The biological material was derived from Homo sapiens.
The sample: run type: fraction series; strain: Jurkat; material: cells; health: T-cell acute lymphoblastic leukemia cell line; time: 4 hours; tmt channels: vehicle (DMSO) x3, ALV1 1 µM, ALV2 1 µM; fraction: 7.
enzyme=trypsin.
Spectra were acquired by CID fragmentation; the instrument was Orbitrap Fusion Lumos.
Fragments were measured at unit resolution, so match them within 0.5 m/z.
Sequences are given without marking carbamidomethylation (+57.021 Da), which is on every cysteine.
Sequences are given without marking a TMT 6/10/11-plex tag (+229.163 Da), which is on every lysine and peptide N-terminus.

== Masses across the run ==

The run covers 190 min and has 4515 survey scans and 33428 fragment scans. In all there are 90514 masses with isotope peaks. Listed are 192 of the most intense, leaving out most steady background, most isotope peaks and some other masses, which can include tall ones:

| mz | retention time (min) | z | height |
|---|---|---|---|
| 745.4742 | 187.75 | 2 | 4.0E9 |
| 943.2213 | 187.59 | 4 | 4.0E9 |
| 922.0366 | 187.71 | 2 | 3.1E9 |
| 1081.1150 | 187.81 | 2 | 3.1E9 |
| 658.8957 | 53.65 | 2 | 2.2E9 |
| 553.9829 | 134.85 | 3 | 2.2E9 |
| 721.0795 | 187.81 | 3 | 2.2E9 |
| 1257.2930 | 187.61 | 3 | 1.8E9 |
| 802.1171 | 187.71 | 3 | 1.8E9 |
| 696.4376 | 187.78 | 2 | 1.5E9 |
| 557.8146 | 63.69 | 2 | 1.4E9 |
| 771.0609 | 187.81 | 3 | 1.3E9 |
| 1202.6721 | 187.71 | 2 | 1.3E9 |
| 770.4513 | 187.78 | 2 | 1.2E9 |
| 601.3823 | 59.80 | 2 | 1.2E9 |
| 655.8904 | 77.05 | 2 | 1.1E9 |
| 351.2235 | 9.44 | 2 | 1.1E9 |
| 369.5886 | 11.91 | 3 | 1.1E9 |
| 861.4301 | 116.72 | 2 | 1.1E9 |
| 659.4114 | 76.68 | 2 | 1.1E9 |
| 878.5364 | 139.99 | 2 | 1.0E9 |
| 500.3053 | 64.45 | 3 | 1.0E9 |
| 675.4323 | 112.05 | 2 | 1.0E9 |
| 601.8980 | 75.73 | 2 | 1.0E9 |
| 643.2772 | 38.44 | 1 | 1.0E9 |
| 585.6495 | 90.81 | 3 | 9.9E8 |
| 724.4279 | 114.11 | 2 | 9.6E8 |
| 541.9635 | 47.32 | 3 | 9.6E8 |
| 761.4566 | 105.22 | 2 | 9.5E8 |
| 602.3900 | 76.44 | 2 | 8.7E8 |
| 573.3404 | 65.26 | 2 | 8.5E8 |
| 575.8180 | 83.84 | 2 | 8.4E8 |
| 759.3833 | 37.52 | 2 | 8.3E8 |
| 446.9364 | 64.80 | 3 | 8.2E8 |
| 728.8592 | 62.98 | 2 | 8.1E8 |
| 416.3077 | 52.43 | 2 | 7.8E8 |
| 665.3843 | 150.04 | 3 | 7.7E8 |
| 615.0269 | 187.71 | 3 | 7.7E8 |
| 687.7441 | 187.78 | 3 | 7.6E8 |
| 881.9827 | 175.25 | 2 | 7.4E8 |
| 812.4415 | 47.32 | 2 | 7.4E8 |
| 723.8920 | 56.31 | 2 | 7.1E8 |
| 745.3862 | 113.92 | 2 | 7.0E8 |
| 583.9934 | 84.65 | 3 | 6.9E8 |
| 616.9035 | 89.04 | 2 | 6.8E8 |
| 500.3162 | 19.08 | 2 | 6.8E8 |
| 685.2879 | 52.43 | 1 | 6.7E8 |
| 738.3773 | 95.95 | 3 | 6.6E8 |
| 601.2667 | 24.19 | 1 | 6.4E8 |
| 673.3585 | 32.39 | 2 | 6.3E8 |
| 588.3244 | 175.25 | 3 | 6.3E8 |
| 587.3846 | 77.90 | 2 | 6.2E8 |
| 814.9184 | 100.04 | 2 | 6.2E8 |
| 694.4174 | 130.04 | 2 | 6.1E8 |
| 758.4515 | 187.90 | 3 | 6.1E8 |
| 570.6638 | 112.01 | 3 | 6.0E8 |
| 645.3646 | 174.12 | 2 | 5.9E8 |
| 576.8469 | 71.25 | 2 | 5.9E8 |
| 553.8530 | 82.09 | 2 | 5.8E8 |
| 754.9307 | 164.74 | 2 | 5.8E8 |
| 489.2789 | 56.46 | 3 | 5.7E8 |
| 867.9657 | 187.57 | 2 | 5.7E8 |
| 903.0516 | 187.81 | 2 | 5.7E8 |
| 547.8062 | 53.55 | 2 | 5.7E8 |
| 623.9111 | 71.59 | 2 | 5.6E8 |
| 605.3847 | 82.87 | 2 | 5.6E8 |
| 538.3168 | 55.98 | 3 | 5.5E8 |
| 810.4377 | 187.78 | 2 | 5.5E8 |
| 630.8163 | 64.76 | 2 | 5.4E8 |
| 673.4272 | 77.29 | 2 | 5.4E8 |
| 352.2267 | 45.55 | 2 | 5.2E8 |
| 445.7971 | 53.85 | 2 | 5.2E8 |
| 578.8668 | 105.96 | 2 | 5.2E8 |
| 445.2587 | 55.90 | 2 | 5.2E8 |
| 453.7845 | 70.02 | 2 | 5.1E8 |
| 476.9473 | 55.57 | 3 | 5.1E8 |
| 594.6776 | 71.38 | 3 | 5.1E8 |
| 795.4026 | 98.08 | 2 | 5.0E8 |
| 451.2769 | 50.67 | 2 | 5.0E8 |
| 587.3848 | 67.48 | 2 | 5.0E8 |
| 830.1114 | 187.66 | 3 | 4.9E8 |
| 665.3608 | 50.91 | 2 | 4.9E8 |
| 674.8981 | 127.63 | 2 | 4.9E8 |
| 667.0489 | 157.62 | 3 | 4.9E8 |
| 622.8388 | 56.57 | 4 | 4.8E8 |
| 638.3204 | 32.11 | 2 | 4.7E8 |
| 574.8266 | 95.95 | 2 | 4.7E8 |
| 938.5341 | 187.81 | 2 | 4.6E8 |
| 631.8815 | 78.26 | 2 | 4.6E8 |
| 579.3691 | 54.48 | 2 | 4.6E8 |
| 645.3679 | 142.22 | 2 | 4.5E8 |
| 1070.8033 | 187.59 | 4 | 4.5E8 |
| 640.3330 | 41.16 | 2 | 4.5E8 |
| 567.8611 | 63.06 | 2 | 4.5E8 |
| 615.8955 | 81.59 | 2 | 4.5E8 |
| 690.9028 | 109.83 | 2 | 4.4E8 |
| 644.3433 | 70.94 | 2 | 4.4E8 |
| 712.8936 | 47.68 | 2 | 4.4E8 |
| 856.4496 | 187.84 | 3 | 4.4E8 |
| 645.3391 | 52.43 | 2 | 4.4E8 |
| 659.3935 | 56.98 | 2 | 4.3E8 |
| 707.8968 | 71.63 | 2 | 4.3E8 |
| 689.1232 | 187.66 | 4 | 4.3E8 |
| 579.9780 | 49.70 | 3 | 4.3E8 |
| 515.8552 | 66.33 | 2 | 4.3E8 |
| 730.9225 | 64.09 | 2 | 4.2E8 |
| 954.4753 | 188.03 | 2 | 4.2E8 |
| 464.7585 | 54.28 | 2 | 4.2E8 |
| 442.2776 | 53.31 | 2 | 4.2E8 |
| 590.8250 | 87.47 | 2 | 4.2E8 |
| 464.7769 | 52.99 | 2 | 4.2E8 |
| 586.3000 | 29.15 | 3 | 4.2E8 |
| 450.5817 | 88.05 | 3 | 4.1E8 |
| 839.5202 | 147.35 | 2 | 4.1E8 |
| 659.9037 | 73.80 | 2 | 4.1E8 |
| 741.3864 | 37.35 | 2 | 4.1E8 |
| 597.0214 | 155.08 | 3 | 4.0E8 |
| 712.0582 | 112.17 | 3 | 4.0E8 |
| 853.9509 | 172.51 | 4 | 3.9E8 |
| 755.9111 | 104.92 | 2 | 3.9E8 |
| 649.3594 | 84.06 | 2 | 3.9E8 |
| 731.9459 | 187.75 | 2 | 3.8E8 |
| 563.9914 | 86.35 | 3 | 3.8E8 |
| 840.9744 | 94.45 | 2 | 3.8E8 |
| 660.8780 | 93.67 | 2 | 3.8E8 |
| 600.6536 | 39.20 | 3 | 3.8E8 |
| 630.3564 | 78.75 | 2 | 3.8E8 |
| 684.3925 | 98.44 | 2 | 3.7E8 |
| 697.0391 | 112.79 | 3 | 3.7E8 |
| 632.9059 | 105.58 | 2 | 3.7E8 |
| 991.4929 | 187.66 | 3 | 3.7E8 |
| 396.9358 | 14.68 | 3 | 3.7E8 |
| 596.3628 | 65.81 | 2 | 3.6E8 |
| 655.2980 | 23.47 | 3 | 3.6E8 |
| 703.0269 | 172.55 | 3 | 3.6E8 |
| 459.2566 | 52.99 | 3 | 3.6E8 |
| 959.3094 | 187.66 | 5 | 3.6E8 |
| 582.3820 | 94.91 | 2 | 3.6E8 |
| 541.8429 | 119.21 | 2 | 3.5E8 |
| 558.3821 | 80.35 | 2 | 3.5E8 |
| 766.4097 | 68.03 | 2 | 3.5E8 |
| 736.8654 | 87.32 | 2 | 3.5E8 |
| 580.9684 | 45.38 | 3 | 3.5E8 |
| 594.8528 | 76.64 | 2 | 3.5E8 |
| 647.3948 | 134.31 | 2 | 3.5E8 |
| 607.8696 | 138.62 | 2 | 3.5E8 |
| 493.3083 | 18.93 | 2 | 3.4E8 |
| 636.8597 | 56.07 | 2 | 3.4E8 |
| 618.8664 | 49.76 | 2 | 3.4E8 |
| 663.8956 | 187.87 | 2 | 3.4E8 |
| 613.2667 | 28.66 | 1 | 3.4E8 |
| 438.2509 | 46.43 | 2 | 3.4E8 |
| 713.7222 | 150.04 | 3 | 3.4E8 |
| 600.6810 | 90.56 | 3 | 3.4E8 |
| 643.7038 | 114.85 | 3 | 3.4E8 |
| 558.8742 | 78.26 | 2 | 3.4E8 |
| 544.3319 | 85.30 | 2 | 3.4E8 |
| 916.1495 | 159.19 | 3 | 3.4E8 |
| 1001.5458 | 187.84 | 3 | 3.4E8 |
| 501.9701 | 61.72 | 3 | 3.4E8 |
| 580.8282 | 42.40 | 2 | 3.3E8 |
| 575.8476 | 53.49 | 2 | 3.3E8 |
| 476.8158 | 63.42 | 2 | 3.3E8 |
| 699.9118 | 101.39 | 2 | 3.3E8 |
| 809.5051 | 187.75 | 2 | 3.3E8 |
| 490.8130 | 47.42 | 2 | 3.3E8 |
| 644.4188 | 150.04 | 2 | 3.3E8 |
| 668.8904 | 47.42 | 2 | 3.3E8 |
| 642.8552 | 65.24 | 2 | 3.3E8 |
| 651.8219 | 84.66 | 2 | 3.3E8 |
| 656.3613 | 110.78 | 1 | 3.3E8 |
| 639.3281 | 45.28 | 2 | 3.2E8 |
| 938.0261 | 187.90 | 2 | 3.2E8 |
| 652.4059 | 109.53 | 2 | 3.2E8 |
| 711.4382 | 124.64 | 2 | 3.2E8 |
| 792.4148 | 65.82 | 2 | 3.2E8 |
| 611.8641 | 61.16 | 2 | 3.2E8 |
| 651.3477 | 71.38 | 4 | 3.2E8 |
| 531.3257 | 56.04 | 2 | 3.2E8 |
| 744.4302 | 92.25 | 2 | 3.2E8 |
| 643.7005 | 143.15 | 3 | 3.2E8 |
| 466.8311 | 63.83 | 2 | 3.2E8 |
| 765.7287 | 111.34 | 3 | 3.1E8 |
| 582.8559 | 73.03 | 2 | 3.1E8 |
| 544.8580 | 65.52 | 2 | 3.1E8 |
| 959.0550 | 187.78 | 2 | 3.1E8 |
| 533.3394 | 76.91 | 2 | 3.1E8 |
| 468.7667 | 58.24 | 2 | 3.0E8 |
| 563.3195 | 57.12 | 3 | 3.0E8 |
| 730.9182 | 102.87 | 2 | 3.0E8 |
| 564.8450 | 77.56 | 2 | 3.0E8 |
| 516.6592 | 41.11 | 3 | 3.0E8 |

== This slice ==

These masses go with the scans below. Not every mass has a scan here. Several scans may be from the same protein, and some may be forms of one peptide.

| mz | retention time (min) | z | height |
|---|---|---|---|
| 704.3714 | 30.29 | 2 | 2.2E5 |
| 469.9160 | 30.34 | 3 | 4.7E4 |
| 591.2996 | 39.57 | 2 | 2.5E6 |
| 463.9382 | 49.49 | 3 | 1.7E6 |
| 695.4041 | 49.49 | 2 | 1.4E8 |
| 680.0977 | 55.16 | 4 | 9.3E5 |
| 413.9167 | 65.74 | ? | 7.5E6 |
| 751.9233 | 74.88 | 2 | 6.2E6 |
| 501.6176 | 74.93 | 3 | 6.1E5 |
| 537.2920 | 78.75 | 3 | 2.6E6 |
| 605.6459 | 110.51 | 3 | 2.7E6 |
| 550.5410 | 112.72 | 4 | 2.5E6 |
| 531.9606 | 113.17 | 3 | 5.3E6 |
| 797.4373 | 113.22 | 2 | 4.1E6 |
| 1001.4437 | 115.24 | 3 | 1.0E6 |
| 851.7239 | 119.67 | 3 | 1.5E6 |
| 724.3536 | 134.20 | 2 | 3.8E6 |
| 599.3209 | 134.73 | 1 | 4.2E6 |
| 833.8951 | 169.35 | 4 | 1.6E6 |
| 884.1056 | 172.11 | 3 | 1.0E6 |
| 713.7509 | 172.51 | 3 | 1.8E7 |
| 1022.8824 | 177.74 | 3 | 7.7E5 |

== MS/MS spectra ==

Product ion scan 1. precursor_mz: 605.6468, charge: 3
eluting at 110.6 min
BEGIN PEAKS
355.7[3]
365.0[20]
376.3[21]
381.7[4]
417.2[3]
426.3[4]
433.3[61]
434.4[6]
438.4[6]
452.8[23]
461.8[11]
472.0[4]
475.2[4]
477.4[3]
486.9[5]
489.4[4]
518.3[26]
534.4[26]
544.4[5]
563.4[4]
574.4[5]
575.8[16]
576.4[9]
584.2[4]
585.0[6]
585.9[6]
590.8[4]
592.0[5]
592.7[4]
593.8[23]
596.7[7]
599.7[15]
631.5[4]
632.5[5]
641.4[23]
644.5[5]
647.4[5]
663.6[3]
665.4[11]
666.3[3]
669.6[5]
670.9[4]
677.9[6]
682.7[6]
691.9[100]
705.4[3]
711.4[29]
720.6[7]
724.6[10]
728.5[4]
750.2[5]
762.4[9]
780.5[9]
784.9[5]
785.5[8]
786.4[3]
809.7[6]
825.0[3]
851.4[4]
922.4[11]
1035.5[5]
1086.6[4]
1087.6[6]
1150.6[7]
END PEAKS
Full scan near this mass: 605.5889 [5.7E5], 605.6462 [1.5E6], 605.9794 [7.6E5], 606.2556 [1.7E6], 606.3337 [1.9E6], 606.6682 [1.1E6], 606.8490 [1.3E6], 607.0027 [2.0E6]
Call: CSCLTALDMTGK
Confidence: confident, 99%
Source protein: Disco-interacting protein 2 homolog B (DIP2B, Q9P265)
Annotation:
  691.9 b10++
  433.3 y2
  711.4 b11-H2O++
  518.3 b7++
  534.4 y3
  641.4 b9++
  452.8 b6-H2O++
  376.3 y1
  575.8 b8++
  599.7 precursor-H2O+++
  665.4 y4
  922.4 b6
  461.8 b6++
  762.4 y5-H2O
  780.5 y5
  1150.6 b8
  434.4 y2 M+1
  1035.5 b7
  647.4 y4-H2O
  851.4 b5
  666.3 y4 M+1

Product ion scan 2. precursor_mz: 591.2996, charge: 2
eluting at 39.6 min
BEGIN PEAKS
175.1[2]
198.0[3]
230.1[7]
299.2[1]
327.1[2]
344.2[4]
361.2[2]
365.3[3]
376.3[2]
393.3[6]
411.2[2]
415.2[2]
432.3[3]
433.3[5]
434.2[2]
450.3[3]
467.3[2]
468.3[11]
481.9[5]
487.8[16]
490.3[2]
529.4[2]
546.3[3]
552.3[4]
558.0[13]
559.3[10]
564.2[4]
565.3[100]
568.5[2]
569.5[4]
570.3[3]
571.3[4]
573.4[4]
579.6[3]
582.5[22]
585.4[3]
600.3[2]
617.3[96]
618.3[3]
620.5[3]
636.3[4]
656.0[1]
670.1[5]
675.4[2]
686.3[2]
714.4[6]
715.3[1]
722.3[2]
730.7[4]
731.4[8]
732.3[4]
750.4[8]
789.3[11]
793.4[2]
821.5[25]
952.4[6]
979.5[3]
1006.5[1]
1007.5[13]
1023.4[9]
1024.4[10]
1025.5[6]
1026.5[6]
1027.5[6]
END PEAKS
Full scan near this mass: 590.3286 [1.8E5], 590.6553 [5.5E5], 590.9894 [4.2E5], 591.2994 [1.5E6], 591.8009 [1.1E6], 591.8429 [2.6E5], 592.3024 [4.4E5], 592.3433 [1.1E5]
Call: YGN(deam)ANAWR
Confidence: confident, 99%
Source protein: Serine/threonine-protein phosphatase 6 catalytic subunit (PPP6C, O00743)
Annotation:
  565.3 b3
  617.3 y5
  821.5 b6
  582.5 precursor-H2O++
  1007.5 b7
  789.3 y7
  750.4 b5
  393.3 b1
  714.4 y6-H2O
  344.2 y2-NH3
  636.3 b4
  365.3 a1
  979.5 a7
  450.3 b2
  546.3 y4
  175.1 y1
  361.2 y2

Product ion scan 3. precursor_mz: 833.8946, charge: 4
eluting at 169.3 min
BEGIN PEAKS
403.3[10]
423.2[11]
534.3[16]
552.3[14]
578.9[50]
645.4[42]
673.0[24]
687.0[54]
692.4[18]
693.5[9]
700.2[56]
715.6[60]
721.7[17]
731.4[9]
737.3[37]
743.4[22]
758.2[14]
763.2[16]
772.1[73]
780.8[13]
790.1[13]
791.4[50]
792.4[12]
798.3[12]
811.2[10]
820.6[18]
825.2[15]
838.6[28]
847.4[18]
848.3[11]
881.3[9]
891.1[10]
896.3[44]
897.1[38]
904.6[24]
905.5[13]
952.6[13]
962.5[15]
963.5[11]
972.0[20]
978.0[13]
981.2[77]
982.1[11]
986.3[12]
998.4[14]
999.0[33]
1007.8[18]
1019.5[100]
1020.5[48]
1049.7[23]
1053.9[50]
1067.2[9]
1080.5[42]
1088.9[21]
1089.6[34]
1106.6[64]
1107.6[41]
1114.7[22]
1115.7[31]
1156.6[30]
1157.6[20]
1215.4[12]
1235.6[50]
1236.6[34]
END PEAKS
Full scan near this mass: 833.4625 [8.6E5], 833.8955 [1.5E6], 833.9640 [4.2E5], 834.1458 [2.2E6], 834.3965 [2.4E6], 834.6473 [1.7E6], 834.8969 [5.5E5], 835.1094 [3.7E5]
Call: FWEVISDEHGIDPTGTYHGDSDLQ(deam)LDR
Confidence: fairly confident, 95%
Source protein: Tubulin beta chain (TUBB, P07437)
Annotation:
  1019.5 y9
  981.2 y18++
  772.1 b11++ or b18+++
  1106.6 b7
  715.6 b10++
  700.2 y19+++
  687.0 b9++
  1053.9 b26+++
  1235.6 b8
  578.9 y10++
  791.4 b4
  1020.5 y9 M+1
  896.3 y16++
  645.4 y5
  1107.6 b7 M+1
  1236.6 b8 M+1
  1156.6 y10
  838.6 y15++
  904.6 b5
  1049.7 y19++
  743.4 y6-NH3 or y20+++
  847.4 y7
  692.4 b3
  1007.8 b16++
  962.5 y8
  952.6 y17++
  905.5 b5 M+1
  790.1 y14++
  1215.4 y22++
  792.4 b4 M+1
  848.3 y7 M+1
  963.5 y8 M+1
  403.3 y3
  693.5 b3 M+1

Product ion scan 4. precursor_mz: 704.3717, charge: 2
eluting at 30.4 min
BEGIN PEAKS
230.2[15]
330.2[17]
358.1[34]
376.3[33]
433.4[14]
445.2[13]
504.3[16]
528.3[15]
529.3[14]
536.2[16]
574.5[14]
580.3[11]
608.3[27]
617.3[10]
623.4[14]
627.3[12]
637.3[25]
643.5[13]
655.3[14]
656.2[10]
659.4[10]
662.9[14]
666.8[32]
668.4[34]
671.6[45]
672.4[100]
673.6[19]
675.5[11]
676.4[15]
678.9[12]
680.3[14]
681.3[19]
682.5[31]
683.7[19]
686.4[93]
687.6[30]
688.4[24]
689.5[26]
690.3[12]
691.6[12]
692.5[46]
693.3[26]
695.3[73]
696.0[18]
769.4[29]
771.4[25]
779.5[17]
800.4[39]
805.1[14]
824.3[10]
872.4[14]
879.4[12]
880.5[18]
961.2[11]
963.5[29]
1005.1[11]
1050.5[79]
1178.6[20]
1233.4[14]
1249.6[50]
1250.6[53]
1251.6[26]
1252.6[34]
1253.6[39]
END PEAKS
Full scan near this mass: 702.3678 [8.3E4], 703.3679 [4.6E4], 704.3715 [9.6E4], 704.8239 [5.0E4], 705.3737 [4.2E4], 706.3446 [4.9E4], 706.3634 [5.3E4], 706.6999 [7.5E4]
Call: QSYYTCK
Confidence: confident, 99%
Source protein: DNA excision repair protein ERCC-8 (ERCC8, Q13216)
Annotation:
  1050.5 y6
  695.3 precursor-H2O++
  800.4 y4
  358.1 b1
  376.3 y1
  963.5 y5
  608.3 b3
  637.3 y3
  771.4 b4
  330.2 a1
  536.2 y2
  872.4 b5
  445.2 b2
  580.3 a3

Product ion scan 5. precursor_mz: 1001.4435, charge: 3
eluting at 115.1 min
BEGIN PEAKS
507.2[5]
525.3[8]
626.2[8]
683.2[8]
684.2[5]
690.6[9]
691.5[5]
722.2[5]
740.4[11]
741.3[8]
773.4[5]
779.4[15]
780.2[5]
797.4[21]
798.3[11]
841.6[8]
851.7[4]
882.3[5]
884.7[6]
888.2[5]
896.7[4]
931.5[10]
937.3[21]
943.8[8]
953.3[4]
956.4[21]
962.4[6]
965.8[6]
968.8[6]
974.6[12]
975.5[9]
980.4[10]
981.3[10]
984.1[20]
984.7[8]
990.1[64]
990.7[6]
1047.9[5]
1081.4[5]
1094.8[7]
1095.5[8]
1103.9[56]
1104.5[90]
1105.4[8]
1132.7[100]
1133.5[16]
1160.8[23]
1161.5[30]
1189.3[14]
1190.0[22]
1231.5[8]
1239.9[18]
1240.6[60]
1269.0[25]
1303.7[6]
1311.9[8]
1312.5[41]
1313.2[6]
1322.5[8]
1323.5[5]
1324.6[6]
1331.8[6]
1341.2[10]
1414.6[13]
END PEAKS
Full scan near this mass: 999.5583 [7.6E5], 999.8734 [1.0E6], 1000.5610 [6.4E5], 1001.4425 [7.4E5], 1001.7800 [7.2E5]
Call: EAESCDCLQGFQLTHSLGGGTGSGM(ox)GT
Confidence: fairly confident, 90%
Source protein: Tubulin beta chain (TUBB, P07437) (or a close relative)
Annotation:
  1103.9 b17++
  1160.8 b19++
  797.4 y10
  1239.9 b21++
  779.4 y10-H2O
  1189.3 b20++
  740.4 y9
  798.3 y10 M+1
  1311.9 b23++
  626.2 y7
  683.2 y8
  525.3 y6
  507.2 y6-H2O
  1081.4 b7
  722.2 y9-H2O
  780.2 y10-H2O M+1

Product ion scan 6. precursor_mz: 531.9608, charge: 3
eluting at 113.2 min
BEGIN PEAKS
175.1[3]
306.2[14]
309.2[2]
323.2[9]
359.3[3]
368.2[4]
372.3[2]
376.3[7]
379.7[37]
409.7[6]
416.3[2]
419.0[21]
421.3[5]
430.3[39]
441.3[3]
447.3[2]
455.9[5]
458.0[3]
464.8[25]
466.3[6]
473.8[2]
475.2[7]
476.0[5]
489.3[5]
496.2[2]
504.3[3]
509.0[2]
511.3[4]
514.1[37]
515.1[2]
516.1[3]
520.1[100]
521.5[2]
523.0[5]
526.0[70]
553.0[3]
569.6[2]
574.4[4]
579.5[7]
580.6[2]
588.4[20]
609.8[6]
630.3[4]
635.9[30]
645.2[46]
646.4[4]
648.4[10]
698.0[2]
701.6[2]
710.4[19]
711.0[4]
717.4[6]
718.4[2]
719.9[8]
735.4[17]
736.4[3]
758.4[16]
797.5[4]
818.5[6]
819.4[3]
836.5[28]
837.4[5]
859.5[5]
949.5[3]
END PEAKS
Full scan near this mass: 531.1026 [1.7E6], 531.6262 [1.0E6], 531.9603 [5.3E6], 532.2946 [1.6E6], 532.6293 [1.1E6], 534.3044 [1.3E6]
Call: AACILTSQTLMR
Confidence: confident, 99%
Source protein: Disco-interacting protein 2 homolog B (DIP2B, Q9P265)
Annotation:
  520.1 y4
  526.0 precursor-H2O+++
  645.2 b10++ or b4
  430.3 b6++
  379.7 b5++
  635.9 b10-H2O++
  836.5 y7
  464.8 b7-H2O++
  419.0 y7++
  588.4 b9++
  710.4 b11++
  735.4 y6
  758.4 b5
  306.2 y2
  648.4 y5
  323.2 b4++
  475.2 y8++
  421.3 b6-H2O++
  859.5 b6
  837.4 y7 M+1
  630.3 y5-H2O
  368.2 y6++
  949.5 y8
  175.1 y1
  736.4 y6 M+1
  504.3 a3
  372.3 b2

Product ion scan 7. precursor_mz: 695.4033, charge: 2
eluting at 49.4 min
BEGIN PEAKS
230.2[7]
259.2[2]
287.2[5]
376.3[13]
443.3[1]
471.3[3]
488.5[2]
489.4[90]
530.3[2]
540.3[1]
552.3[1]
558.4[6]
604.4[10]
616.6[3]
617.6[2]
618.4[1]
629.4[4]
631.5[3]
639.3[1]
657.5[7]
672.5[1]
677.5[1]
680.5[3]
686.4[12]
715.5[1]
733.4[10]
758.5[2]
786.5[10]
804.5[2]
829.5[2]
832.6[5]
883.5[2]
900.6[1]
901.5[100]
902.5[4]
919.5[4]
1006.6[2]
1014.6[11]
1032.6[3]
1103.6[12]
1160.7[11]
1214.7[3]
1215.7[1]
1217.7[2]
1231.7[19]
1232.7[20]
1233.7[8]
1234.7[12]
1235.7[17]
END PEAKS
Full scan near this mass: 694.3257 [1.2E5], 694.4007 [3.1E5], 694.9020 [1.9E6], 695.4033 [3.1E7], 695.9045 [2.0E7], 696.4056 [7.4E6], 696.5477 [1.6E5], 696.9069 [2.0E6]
Call: GPSSVEDIK
Confidence: confident, 99%
Source protein: Nucleophosmin (NPM1, P06748)
Annotation:
  901.5 b7
  489.4 y2
  376.3 y1
  686.4 precursor-H2O++
  1103.6 y8
  1014.6 b8
  786.5 b6
  604.4 y3
  733.4 y4
  657.5 b5
  558.4 b4
  287.2 b1
  832.6 y5
  919.5 y6
  629.4 a5
  1006.6 y7
  883.5 b7-H2O
  259.2 a1
  443.3 a3
  540.3 b4-H2O
  715.5 y4-H2O

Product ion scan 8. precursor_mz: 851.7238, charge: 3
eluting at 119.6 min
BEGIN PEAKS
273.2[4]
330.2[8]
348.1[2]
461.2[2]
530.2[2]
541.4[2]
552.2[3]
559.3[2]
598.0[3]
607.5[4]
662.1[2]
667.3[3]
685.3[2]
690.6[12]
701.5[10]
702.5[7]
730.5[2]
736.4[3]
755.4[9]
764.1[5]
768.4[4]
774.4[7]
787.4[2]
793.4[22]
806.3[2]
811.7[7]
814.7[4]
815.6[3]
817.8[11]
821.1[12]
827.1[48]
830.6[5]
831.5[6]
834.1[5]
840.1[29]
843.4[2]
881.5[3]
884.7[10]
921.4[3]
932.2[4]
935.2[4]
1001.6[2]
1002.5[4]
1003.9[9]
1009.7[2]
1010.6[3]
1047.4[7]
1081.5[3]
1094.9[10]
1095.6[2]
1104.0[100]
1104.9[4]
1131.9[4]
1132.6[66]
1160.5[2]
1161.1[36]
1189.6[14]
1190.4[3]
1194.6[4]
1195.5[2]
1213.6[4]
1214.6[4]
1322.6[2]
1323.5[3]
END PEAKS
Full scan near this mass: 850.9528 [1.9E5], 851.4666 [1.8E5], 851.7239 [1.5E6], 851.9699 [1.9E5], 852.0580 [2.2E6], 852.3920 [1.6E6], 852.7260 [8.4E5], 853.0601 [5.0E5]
Compared with scan 5, this peptide measures about 449.16 Da lighter. The peaks in common include scan 5's b7, b17++ and b19++. Shifted by that mass: scan 5's y10 to 348.1 (y5 here).
Call: EAESCDCLQGFQLTHSLGGGTG
Confidence: confident, 99%
Source protein: Tubulin beta chain (TUBB, P07437) (or a close relative)
Annotation:
  1104.0 b17++
  690.6 b10++
  884.7 b13++
  1094.9 b17-H2O++ or b17-NH3++
  1003.9 b15++
  330.2 y5-H2O
  764.1 b11++
  768.4 y9-H2O
  273.2 y4-H2O
  1194.6 b8
  1081.5 b7
  881.5 y10-H2O
  667.3 y8-H2O
  921.4 b6
  1195.5 b8 M+1
  530.2 y7-H2O
  1322.6 b9
  1160.5 b19++
  348.1 y5
  559.3 b3
  461.2 y6
  685.3 y8
  806.3 b5

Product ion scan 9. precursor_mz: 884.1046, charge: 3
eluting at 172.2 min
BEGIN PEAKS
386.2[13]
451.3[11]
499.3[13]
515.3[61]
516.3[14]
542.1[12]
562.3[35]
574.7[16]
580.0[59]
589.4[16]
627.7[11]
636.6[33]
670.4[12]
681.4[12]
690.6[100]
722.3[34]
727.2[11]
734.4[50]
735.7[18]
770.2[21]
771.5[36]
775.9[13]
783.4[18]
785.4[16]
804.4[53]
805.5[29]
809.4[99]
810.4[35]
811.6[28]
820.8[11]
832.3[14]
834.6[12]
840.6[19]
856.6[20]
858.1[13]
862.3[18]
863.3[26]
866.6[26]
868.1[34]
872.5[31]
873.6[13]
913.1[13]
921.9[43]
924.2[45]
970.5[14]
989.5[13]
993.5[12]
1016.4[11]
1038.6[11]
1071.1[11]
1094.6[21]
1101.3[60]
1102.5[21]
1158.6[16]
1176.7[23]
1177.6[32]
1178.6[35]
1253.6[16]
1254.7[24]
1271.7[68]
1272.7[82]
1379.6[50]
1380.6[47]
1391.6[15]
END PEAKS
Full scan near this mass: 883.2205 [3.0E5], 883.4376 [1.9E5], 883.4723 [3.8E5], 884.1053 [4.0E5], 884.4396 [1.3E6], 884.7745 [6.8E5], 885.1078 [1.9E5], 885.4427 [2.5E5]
Call: DVAW(diox)APSIGLPTSTIASCSQDGR
Confidence: fairly confident, 85%
Source protein: Protein SEC13 homolog (SEC13, P55735)
Annotation:
  690.6 y13++
  809.4 y7
  1271.7 b10
  515.3 b3
  804.4 b5
  1379.6 y13
  1380.6 y13 M+1
  924.2 y18++
  921.9 b16++
  562.3 y5
  810.4 y7 M+1
  722.3 y6
  805.5 b5 M+1
  866.6 y17-H2O++
  1094.6 y10
  735.7 b12++
  862.3 y8-H2O
  1158.6 b9
  1253.6 b10-H2O
  516.3 b3 M+1
  832.3 y16++
  970.5 b7-H2O
  775.9 y15++
  993.5 y9
  681.4 y13-H2O++

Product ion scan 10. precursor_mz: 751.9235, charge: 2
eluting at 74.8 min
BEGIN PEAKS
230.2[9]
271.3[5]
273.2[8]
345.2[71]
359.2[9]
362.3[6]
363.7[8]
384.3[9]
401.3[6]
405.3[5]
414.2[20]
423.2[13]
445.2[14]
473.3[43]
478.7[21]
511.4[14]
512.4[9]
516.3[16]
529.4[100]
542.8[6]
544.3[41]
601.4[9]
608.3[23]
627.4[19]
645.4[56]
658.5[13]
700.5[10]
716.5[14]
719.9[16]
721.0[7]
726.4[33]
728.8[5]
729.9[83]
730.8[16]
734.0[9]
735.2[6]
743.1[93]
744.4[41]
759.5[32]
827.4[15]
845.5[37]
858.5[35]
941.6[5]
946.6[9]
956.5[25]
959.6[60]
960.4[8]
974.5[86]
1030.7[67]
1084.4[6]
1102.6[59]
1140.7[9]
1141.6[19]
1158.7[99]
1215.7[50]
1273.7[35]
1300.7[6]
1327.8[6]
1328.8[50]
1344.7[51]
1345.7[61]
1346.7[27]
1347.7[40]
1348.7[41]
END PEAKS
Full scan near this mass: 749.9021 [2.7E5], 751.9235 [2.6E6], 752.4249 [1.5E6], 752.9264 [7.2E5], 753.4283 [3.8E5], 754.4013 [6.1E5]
Call: DQATVTEQLLR
Confidence: confident, 99%
Source protein: Dehydrodolichyl diphosphate synthase complex subunit DHDDS (DHDDS, Q86SQ9)
Annotation:
  529.4 y4
  1158.7 y10
  743.1 precursor-H2O++
  974.5 b7
  345.2 b1
  1030.7 y9
  959.6 y8
  1102.6 b8
  645.4 b4
  1215.7 b9
  1328.8 b10
  473.3 b2
  544.3 b3
  744.4 b5
  845.5 b6
  858.5 y7
  726.4 b5-H2O
  759.5 y6
  956.5 b7-H2O
  627.4 b4-H2O
  1141.6 y10-NH3
  516.3 a3
  827.4 b6-H2O
  445.2 a2
  716.5 a5
  511.4 y4-H2O
  658.5 y5
  1140.7 y10-H2O
  946.6 a7
  384.3 y3-NH3
  960.4 y8 M+1
  401.3 y3
  1300.7 a10
  941.6 y8-H2O
  271.3 y2-NH3

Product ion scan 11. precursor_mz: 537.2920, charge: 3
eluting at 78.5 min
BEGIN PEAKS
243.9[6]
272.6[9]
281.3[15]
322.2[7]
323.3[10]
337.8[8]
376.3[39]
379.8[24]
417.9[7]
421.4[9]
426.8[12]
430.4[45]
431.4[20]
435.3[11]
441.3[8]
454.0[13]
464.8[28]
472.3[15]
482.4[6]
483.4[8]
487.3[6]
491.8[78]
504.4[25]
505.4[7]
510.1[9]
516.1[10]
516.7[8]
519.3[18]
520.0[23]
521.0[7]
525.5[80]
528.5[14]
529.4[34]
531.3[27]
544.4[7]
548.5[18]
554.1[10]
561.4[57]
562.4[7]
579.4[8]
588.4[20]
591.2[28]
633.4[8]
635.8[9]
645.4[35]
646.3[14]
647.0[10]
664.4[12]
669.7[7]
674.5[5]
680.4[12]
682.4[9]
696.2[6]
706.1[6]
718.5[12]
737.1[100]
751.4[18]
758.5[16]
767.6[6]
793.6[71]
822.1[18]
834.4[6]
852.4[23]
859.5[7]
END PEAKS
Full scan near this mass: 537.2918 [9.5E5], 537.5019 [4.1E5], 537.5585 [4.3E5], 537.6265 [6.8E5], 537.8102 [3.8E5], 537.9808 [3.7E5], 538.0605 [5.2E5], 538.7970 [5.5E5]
Compared with scan 6, this peptide measures about 15.99 Da heavier. The peaks in common include that scan's b5, b6, b6++ and b9++. Shifted by that mass, divided by the ion's charge: scan 6's b11++ to 718.5, y2 to 322.2, y5 to 664.4, y6 to 751.4, y6++ to 376.3.
Call: AACILTSQTLM(ox)R
Confidence: confident, 99%
Source protein: Disco-interacting protein 2 homolog B (DIP2B, Q9P265)
Annotation:
  430.4 b6++
  376.3 y6++
  645.4 b4
  504.4 a3
  852.4 y7
  588.4 b9++
  751.4 y6
  519.3 y4-NH3
  758.5 b5
  646.3 b4 M+1
  426.8 y7++
  664.4 y5
  718.5 b11++
  435.3 y3
  421.4 b6-H2O++
  483.4 y8++
  579.4 b9-H2O++
  322.2 y2
  859.5 b6

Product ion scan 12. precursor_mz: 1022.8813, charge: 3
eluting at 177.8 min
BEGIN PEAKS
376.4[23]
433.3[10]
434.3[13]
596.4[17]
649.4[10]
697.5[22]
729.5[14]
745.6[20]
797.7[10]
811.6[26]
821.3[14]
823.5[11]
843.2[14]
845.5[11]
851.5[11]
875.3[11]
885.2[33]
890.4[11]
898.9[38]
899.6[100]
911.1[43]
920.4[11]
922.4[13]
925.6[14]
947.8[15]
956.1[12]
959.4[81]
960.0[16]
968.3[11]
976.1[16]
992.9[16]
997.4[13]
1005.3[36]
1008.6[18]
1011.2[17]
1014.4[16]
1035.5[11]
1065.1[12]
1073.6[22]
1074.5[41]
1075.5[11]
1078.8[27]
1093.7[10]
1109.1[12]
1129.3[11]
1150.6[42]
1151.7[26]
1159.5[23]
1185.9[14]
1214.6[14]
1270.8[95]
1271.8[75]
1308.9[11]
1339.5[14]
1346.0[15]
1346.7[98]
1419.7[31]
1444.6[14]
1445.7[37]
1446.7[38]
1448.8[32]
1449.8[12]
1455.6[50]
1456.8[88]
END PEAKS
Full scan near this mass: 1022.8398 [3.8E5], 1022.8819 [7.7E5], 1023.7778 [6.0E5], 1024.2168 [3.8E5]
Against scan 1, the neutral mass is about 1251.70 Da heavier. Recurring here: that scan's b5, b6, b7, b8, y1 and y2.
Call: CSCLTALDMTGKPVYTLTYGK
Confidence: confident, 99%
Source protein: Disco-interacting protein 2 homolog B (DIP2B, Q9P265)
Annotation:
  1346.7 b20++
  1270.8 y9
  959.4 y13++
  1271.8 y9 M+1
  1150.6 b8
  1074.5 y7
  898.9 b12++
  1078.8 b15++
  1151.7 b8 M+1
  376.4 y1
  1159.5 y17++
  697.5 y4
  1073.6 y15++
  596.4 y3
  947.8 b13++
  1185.9 b17++
  843.2 y11++
  1339.5 y20++
  997.4 b14++
  922.4 b6
  1075.5 y7 M+1
  851.5 b5
  1035.5 b7
  1308.9 b19-H2O++
  1129.3 b16++
  823.5 a5
  433.3 y2

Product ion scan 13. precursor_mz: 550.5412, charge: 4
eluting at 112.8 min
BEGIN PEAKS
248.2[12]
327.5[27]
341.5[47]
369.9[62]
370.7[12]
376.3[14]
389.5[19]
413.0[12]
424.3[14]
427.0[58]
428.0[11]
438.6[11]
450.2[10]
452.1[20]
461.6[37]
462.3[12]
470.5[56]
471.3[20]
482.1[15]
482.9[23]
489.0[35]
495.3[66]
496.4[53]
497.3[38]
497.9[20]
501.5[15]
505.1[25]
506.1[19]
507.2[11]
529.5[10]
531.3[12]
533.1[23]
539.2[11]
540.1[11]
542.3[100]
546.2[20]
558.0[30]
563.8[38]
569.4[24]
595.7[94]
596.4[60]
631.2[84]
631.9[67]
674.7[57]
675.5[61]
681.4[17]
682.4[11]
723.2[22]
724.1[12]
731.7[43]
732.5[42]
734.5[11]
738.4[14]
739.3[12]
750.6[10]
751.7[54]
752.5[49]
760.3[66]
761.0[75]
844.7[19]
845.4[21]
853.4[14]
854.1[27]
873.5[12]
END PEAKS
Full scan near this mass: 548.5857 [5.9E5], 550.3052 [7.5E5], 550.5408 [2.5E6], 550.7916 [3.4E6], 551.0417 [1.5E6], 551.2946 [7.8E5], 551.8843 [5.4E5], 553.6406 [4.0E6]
Call: HGAWGNSAVSRPLEFWR
Confidence: confident, 99%
Source protein: Lipopolysaccharide-responsive and beige-like anchor protein (LRBA, P50851)
Annotation:
  595.7 y9++
  631.2 y10++
  495.3 b3
  760.3 y13++
  369.9 b5++
  427.0 b6++
  674.7 y11++
  470.5 b7++
  341.5 b4++
  731.7 y12++
  681.4 b4
  738.4 b5
  424.3 b2 or y6++
  248.2 b3++
  750.6 y5

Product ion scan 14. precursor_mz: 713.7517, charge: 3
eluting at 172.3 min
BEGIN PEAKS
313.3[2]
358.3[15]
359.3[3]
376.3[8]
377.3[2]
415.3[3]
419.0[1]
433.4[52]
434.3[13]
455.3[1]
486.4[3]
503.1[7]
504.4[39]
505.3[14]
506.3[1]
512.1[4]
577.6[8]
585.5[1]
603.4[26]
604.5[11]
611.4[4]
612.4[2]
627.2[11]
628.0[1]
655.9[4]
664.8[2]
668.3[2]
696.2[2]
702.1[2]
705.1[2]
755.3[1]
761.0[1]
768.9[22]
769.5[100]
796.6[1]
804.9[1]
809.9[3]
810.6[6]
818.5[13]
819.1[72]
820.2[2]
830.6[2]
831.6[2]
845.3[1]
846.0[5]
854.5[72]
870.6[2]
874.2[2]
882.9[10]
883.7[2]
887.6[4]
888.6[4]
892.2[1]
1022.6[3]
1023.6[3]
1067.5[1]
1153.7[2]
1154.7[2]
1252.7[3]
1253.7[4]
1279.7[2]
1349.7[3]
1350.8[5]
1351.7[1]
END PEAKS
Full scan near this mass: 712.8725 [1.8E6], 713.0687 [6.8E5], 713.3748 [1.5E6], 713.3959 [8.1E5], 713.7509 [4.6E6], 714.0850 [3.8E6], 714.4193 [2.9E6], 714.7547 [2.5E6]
Call: QPGVGPASVMVGNLVAGK
Confidence: confident, 99%
Source protein: Disco-interacting protein 2 homolog B (DIP2B, Q9P265)
Annotation:
  433.4 y2
  504.4 y3
  603.4 y4
  768.9 b14++
  358.3 b1
  505.3 y3 M+1
  818.5 b7-H2O or b15++
  434.3 y2 M+1
  627.2 b11++
  604.5 y4 M+1
  376.3 y1
  577.6 b10++
  611.4 b4
  512.1 b9++
  887.6 y7
  1022.6 b9
  1252.7 b11
  486.4 y3-H2O
  1023.6 b9 M+1
  415.3 y2-H2O
  1153.7 b10
  612.4 b4 M+1
  377.3 y1 M+1
  455.3 b2

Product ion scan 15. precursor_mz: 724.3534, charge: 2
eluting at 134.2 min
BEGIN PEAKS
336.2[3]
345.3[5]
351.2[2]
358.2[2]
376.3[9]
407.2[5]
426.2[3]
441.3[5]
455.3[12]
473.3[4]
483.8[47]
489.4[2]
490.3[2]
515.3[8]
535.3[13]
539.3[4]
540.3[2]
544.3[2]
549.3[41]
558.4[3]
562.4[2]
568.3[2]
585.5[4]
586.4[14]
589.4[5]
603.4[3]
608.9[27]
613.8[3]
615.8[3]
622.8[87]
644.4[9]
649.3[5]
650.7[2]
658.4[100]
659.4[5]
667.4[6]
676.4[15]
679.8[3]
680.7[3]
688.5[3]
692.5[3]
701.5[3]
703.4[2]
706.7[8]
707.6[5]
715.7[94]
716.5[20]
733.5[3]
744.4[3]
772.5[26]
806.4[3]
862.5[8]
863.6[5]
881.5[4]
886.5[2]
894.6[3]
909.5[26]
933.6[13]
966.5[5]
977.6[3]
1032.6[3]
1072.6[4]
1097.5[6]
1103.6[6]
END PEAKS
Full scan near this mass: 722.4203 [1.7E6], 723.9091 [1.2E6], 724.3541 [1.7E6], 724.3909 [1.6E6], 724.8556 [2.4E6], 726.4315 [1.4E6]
Call: DAGLWHGMFAN
Confidence: confident, 99%
Source protein: Disco-interacting protein 2 homolog B (DIP2B, Q9P265)
Annotation:
  658.4 b10++
  715.7 precursor-H2O++
  622.8 b9++
  483.8 b7++
  549.3 b8++
  772.5 b5
  909.5 b6
  676.4 y6
  586.4 b4
  455.3 b3-H2O
  862.5 y7
  1097.5 b8
  1103.6 y10
  345.3 b1
  863.6 y7 M+1
  966.5 b7
  539.3 y5
  473.3 b3
  881.5 a6
  744.4 a5
  1032.6 y9
  558.4 a4
  568.3 b4-H2O
  351.2 y3

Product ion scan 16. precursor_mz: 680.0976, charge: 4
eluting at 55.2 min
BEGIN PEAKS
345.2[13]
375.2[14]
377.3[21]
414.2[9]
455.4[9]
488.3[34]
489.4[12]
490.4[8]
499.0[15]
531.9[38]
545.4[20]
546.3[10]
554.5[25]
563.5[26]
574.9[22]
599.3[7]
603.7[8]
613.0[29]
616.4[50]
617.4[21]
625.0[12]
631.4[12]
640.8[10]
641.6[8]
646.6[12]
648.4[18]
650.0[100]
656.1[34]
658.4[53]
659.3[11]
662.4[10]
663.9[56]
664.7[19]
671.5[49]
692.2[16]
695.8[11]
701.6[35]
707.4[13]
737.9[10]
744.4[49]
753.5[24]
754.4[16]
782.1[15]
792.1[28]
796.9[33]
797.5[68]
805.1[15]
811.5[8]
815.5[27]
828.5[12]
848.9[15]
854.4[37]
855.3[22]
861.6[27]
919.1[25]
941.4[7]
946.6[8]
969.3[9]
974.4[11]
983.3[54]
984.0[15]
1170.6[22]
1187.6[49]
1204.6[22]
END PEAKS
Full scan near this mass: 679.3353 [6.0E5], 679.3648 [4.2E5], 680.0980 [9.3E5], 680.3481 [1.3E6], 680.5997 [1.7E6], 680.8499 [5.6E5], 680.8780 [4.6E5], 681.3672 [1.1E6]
Call: DYHFKVDNDENEHQLSLR
Confidence: confident, 98%
Source protein: Nucleophosmin (NPM1, P06748)
Annotation:
  983.3 b12++
  616.4 y5
  744.4 b14+++
  531.9 b9+++
  701.6 b13+++
  488.3 y4
  656.1 b12+++
  796.9 b9++
  861.6 b10++
  563.5 y9++
  753.5 y6
  377.3 y6++
  499.0 y8++
  375.2 y3
  345.2 b1
  489.4 y4 M+1
  625.0 b6++
  599.3 y5-NH3

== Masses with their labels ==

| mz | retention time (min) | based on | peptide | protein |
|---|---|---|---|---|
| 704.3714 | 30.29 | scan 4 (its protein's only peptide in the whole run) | QSYYTCK | ERCC8 (rests on one peptide) |
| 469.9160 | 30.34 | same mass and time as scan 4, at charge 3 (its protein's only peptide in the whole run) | QSYYTCK | ERCC8 (rests on one peptide) |
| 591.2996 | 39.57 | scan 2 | YGN(deam)ANAWR | PPP6C |
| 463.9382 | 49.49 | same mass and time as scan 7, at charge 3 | GPSSVEDIK | NPM1 |
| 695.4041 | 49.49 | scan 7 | GPSSVEDIK | NPM1 |
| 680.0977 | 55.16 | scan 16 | DYHFKVDNDENEHQLSLR | NPM1 |
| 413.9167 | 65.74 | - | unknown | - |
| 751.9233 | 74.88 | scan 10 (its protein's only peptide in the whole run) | DQATVTEQLLR | DHDDS (rests on one peptide) |
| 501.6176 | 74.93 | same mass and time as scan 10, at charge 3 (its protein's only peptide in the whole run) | DQATVTEQLLR | DHDDS (rests on one peptide) |
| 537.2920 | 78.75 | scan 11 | AACILTSQTLM(ox)R | DIP2B |
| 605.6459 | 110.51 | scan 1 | CSCLTALDMTGK | DIP2B |
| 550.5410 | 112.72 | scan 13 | HGAWGNSAVSRPLEFWR | LRBA |
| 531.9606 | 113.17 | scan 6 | AACILTSQTLMR | DIP2B |
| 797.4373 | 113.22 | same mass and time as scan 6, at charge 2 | AACILTSQTLMR | DIP2B |
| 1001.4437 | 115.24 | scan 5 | EAESCDCLQGFQLTHSLGGGTGSGM(ox)GT | TUBB (or a close relative) |
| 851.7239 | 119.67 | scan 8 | EAESCDCLQGFQLTHSLGGGTG | TUBB (or a close relative) |
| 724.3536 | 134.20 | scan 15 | DAGLWHGMFAN | DIP2B |
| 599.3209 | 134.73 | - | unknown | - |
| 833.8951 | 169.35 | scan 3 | FWEVISDEHGIDPTGTYHGDSDLQ(deam)LDR | TUBB |
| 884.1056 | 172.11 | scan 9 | DVAW(diox)APSIGLPTSTIASCSQDGR | SEC13 |
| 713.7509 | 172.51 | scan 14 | QPGVGPASVMVGNLVAGK | DIP2B |
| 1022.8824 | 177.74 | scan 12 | CSCLTALDMTGKPVYTLTYGK | DIP2B |

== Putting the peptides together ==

- Scans 1, 6, 11, 12, 14 and 15: 5 peptides of Disco-interacting protein 2 homolog B (DIP2B, Q9P265). These scans cover residues 353-373, 564-574, 949-966 and 1100-1111 of its 1576 residues.
- Scans 3, 5 and 8: 3 peptides of Tubulin beta chain (TUBB, P07437). These scans cover residues 20-46 and 123-149 of its 444 residues. 2 of the peptides could also come from a close relative.
- Scans 7 and 16: 2 peptides of Nucleophosmin (NPM1, P06748). These scans cover residues 28-45 and 240-248 of its 294 residues.